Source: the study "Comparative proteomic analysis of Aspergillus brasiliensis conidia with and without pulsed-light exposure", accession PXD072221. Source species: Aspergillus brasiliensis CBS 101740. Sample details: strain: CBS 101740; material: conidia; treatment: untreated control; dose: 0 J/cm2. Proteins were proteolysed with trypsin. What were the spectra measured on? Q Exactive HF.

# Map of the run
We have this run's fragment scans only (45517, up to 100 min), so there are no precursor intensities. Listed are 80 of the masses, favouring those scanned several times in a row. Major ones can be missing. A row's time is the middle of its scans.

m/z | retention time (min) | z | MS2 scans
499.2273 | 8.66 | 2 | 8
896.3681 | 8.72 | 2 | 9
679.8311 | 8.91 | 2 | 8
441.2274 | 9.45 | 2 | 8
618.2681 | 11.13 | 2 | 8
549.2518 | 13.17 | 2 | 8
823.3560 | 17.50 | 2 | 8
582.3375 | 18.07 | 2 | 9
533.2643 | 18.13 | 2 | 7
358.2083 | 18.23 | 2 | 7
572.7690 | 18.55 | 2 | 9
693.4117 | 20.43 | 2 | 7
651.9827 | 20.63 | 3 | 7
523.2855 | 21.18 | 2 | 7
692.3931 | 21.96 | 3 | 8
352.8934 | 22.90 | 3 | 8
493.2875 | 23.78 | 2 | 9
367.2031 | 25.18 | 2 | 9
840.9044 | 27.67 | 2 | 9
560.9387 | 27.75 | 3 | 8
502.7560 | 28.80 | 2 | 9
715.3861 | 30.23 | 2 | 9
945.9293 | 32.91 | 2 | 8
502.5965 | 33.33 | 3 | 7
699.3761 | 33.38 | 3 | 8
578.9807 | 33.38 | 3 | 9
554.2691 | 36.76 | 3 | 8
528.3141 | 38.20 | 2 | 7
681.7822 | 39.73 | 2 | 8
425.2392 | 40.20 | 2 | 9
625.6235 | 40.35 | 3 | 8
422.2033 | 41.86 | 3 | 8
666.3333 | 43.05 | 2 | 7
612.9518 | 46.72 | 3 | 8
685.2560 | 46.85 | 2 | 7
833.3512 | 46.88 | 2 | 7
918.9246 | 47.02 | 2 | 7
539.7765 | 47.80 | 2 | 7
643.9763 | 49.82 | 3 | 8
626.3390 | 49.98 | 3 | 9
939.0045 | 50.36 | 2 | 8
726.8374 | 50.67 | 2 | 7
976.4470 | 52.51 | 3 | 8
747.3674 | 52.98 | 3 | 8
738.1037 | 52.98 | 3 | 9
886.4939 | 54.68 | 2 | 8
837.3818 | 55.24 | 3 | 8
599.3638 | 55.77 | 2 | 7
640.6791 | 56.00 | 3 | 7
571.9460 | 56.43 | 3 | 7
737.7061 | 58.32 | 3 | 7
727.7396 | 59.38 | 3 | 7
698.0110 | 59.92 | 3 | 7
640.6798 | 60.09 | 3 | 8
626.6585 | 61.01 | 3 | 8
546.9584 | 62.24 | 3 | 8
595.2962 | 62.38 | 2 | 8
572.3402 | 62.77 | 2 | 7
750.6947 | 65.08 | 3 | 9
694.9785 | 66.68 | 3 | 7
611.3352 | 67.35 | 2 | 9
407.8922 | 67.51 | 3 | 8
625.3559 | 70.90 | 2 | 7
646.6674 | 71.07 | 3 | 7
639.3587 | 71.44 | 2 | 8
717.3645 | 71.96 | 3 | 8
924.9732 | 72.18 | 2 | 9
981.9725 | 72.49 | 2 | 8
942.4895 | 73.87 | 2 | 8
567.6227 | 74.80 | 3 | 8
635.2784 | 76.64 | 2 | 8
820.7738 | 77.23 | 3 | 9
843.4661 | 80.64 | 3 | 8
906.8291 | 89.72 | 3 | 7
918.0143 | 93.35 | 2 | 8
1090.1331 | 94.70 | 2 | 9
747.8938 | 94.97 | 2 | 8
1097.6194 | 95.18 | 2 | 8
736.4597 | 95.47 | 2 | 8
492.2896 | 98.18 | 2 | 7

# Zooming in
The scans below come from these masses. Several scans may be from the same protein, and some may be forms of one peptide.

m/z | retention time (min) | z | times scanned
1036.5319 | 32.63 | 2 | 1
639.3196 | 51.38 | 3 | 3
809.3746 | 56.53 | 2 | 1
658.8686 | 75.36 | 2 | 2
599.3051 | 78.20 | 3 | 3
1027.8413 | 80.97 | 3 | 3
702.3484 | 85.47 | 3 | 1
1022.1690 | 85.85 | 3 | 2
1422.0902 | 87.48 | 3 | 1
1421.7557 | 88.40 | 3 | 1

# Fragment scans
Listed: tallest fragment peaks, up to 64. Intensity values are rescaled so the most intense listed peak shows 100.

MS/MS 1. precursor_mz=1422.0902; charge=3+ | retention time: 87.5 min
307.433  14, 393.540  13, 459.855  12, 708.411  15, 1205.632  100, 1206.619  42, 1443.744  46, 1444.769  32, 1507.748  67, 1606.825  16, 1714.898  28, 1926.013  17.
Call: RVLYAATMLADPGILEPIFNVEIQVPEQAM(ox)GGIYGVLTR picked at isotope +3
Confidence: 0.55
Could also be: none of these 0.45
Protein: Elongation factor 2 (ASPBRDRAFT_400991, A0A1L9UWY7), if the peptide is right
Labelled peaks: 708.411 is y6, 1205.632 is b11, 1507.748 is y14, 1606.825 is y15, 1714.898 is b16

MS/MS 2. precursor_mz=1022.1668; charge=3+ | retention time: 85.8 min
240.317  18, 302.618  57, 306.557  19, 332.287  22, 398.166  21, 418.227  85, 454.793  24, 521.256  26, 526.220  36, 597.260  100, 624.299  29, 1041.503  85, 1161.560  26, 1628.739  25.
Call: (pyro)-QATGGQAFPQSVFDHWAVLPGGSPLDPSSK
Confidence: 0.60
Could also be: none of these 0.40
Protein: Elongation factor 2 (ASPBRDRAFT_400991, A0A1L9UWY7), if the peptide is right
Labelled peaks: 398.166 is b5, 418.227 is y4, 521.256 is y11 2+, 526.220 is b6, 597.260 is b7, 1041.503 is y11, 1161.560 is b23 2+

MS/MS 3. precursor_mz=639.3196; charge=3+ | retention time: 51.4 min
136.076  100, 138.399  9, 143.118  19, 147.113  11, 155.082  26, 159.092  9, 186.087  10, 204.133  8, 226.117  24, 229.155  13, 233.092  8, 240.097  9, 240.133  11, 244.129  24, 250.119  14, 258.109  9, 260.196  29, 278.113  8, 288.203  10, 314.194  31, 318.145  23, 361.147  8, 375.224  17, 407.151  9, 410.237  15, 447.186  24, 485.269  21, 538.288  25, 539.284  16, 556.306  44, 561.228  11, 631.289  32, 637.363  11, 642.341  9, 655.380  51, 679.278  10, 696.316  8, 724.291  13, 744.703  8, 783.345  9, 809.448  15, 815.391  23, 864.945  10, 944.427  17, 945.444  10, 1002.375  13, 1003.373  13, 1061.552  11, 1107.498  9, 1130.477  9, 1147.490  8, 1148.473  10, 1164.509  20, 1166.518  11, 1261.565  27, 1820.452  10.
Call: GLKEQVPGYENYYDKL
Confidence: 0.99
Protein: Elongation factor 2 (ASPBRDRAFT_400991, A0A1L9UWY7)
Labelled peaks: 136.076 is imm(Y), 143.118 is a2, 155.082 is int PG, 240.097 is int EQ-H2O, 244.129 is int DK, 250.119 is int NY-CO, 258.109 is int EQ, 260.196 is y2, 278.113 is int NY, 318.145 is int PGY, 375.224 is y3, 410.237 is b4-H2O, 447.186 is int PGYE, 485.269 is int KEQV, 538.288 is y4, 539.284 is b5-NH3, 556.306 is b5, 561.228 is int PGYEN, 631.289 is y10 2+, 637.363 is b6-H2O, 655.380 is b6, 724.291 is int PGYENY, 809.448 is b8, 815.391 is y6, 944.427 is y7, 1107.498 is y8, 1147.490 is y9-NH3, 1164.509 is y9, 1261.565 is y10

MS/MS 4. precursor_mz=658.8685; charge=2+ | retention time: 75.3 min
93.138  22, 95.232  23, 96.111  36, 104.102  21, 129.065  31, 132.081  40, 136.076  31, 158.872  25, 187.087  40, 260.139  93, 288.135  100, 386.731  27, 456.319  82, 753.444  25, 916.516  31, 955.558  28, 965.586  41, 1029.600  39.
Call: TWLVDM(ox)VPVLK
Confidence: 0.90
Protein: O-methylsterigmatocystin oxidoreductase (ASPBRDRAFT_46187, A0A1L9UB58)
Labelled peaks: 260.139 is a2, 288.135 is b2, 456.319 is y4, 916.516 is y8, 1029.600 is y9

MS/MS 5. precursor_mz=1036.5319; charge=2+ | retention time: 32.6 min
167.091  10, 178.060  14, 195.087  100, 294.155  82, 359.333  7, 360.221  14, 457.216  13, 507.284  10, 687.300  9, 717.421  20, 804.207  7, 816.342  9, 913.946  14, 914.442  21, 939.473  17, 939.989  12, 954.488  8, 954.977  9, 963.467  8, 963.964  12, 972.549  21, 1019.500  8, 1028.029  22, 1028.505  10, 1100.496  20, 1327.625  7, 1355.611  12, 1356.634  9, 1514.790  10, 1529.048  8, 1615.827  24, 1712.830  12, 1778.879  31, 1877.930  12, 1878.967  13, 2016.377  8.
Call: GHVYTEEQRPGTPLFNVK
Confidence: 0.99
Protein: Elongation factor 2 (ASPBRDRAFT_400991, A0A1L9UWY7)
Labelled peaks: 167.091 is a2, 195.087 is b2, 294.155 is b3, 360.221 is y3, 457.216 is b4, 507.284 is y4, 687.300 is b6, 717.421 is y6, 816.342 is b7, 913.946 is b16 2+, 914.442 is b16 2+ isotope, 939.473 is y16 2+, 954.488 is b17-H2O 2+, 954.977 is b17-NH3 2+, 963.467 is b17 2+, 963.964 is b17 2+ isotope, 972.549 is y9, 1028.029 is prec-NH3 2+, 1100.496 is b9, 1327.625 is a12, 1355.611 is b12, 1514.790 is y13, 1615.827 is y14, 1712.830 is b15, 1778.879 is y15, 1877.930 is y16

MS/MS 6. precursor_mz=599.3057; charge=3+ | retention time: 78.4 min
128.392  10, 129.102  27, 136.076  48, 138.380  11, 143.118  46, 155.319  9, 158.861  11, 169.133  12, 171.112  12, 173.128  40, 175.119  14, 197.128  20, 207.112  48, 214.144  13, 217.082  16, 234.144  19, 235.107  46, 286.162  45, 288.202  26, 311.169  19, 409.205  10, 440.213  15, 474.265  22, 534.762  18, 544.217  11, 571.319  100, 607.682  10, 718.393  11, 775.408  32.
Call: AYLPVNESFGFPGELR
Confidence: 0.90
Protein: Elongation factor 2 (ASPBRDRAFT_400991, A0A1L9UWY7)
Labelled peaks: 136.076 is imm(Y), 169.133 is int PV-CO, 175.119 is y1, 197.128 is int PV, 207.112 is a2, 217.082 is int ES, 235.107 is b2, 286.162 is y5 2+, 288.202 is y2, 311.169 is int PVN, 440.213 is int PVNE, 474.265 is y4, 571.319 is y5, 718.393 is y6, 775.408 is y7

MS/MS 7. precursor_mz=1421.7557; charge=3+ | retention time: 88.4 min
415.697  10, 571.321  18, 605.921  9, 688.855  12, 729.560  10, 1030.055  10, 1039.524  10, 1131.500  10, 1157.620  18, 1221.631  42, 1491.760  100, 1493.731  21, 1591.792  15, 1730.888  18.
Call: RVLYAATM(ox)LADPGILEPIFNVEIQVPEQAMGGIYGVLTR picked at isotope +2
Confidence: 0.55
Could also be: none of these 0.45
Protein: Elongation factor 2 (ASPBRDRAFT_400991, A0A1L9UWY7), if the peptide is right
Labelled peaks: 571.321 is int PIFNV, 688.855 is y13-H2O 2+, 1221.631 is b11, 1491.760 is y14, 1730.888 is b16

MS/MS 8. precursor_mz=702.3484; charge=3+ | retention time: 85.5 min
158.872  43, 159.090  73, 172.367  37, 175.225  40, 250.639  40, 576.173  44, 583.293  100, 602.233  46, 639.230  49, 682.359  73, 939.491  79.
Call: FLGENPQPDPAAWVFGFGR
Confidence: 0.60
Could also be: none of these 0.40
Protein: O-methylsterigmatocystin oxidoreductase (ASPBRDRAFT_46187, A0A1L9UB58), if the peptide is right
Labelled peaks: 159.090 is imm(W), 583.293 is y5, 682.359 is y6, 939.491 is y8

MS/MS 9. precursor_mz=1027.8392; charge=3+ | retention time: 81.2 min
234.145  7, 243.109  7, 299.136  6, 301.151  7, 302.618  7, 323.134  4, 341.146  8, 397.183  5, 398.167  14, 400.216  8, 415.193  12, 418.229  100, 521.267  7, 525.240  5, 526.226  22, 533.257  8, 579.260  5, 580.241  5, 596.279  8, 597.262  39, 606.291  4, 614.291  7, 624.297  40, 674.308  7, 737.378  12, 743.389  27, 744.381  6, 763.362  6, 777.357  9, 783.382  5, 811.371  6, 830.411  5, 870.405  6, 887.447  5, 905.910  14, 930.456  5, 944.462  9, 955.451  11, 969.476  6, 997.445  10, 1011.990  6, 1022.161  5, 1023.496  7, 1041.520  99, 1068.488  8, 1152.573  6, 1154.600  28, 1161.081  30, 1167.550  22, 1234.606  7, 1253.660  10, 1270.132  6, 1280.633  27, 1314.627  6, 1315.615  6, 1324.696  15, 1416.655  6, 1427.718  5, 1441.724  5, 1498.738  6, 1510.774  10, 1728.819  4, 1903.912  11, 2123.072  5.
Call: QATGGQAFPQSVFDHWAVLPGGSPLDPSSK
Confidence: 0.99
Protein: Elongation factor 2 (ASPBRDRAFT_400991, A0A1L9UWY7)
Labelled peaks: 234.145 is y2, 243.109 is int GGQ, 299.136 is int PGGS, 301.151 is b3, 341.146 is b4-NH3, 397.183 is b5-H2O, 398.167 is b5-NH3, 400.216 is y4-H2O, 415.193 is b5, 418.229 is y4, 521.267 is y11 2+, 525.240 is b6-H2O, 526.226 is b6-NH3, 533.257 is y5, 596.279 is b7-H2O, 597.262 is b7-NH3, 614.291 is b7, 743.389 is y7, 777.357 is b15-H2O 2+, 830.411 is y8, 870.405 is y9-NH3, 887.447 is y9, 905.910 is b17-H2O 2+, 944.462 is y10, 955.451 is b18-H2O 2+, 1011.990 is b19-H2O 2+, 1022.161 is prec-NH3 3+, 1023.496 is y11-H2O, 1041.520 is y11, 1152.573 is y22-NH3 2+, 1154.600 is y12, 1161.081 is y22 2+, 1234.606 is y23 2+, 1253.660 is y13, 1270.132 is y24 2+, 1324.696 is y14, 1416.655 is b14-H2O, 1441.724 is y28 2+, 1510.774 is y15

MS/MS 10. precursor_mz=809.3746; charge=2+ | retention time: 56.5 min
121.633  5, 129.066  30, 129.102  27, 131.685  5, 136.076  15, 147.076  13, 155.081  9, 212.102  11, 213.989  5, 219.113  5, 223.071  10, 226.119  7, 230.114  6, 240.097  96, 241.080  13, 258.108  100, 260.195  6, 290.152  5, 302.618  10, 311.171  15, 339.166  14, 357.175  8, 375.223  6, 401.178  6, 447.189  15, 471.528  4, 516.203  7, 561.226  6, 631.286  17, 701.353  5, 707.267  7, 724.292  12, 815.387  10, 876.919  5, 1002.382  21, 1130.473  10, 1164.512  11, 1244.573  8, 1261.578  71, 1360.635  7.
Relative to scan 3, this peptide measures about 298.20 Da lighter. The peaks in common include scan 3's y2, y3, y6, y9, y10 and y10 2+. Moved by the same mass: scan 3's b5 to 258.108 (b2 here), b6 to 357.175 (b3 here).
Call: EQVPGYENYYDKL
Confidence: 0.99
Protein: Elongation factor 2 (ASPBRDRAFT_400991, A0A1L9UWY7)
Labelled peaks: 136.076 is imm(Y), 155.081 is int PG, 230.114 is a2, 240.097 is b2-H2O, 241.080 is b2-NH3, 258.108 is b2, 260.195 is y2, 339.166 is b3-H2O, 357.175 is b3, 375.223 is y3, 447.189 is int PGYE, 561.226 is int PGYEN, 631.286 is y10 2+, 701.353 is y5, 724.292 is int PGYENY, 815.387 is y6, 1164.512 is y9, 1261.578 is y10, 1360.635 is y11

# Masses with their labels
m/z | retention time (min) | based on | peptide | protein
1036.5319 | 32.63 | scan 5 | GHVYTEEQRPGTPLFNVK | Elongation factor 2 (A0A1L9UWY7)
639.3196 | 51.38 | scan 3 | GLKEQVPGYENYYDKL | Elongation factor 2 (A0A1L9UWY7)
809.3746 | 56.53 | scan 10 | EQVPGYENYYDKL | Elongation factor 2 (A0A1L9UWY7)
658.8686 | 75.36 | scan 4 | TWLVDM(ox)VPVLK | O-methylsterigmatocystin oxidoreductase (A0A1L9UB58)
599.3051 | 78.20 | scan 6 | AYLPVNESFGFPGELR | Elongation factor 2 (A0A1L9UWY7)
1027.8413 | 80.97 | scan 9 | QATGGQAFPQSVFDHWAVLPGGSPLDPSSK | Elongation factor 2 (A0A1L9UWY7)
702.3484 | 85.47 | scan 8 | FLGENPQPDPAAWVFGFGR (uncertain) | O-methylsterigmatocystin oxidoreductase (A0A1L9UB58), if the peptide is right
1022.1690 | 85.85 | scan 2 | (pyro)-QATGGQAFPQSVFDHWAVLPGGSPLDPSSK (uncertain) | Elongation factor 2 (A0A1L9UWY7), if the peptide is right
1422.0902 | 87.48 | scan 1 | RVLYAATMLADPGILEPIFNVEIQVPEQAM(ox)GGIYGVLTR picked at isotope +3 (uncertain) | Elongation factor 2 (A0A1L9UWY7), if the peptide is right
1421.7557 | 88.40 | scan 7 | RVLYAATM(ox)LADPGILEPIFNVEIQVPEQAMGGIYGVLTR picked at isotope +2 (uncertain) | Elongation factor 2 (A0A1L9UWY7), if the peptide is right

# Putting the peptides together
- Scans 3, 5, 6, 9 and 10: 5 peptides of Elongation factor 2 (ASPBRDRAFT_400991, A0A1L9UWY7). These scans cover residues 741-804 and 817-832 of its 832 residues. Scans 1, 2 and 7 may belong here too.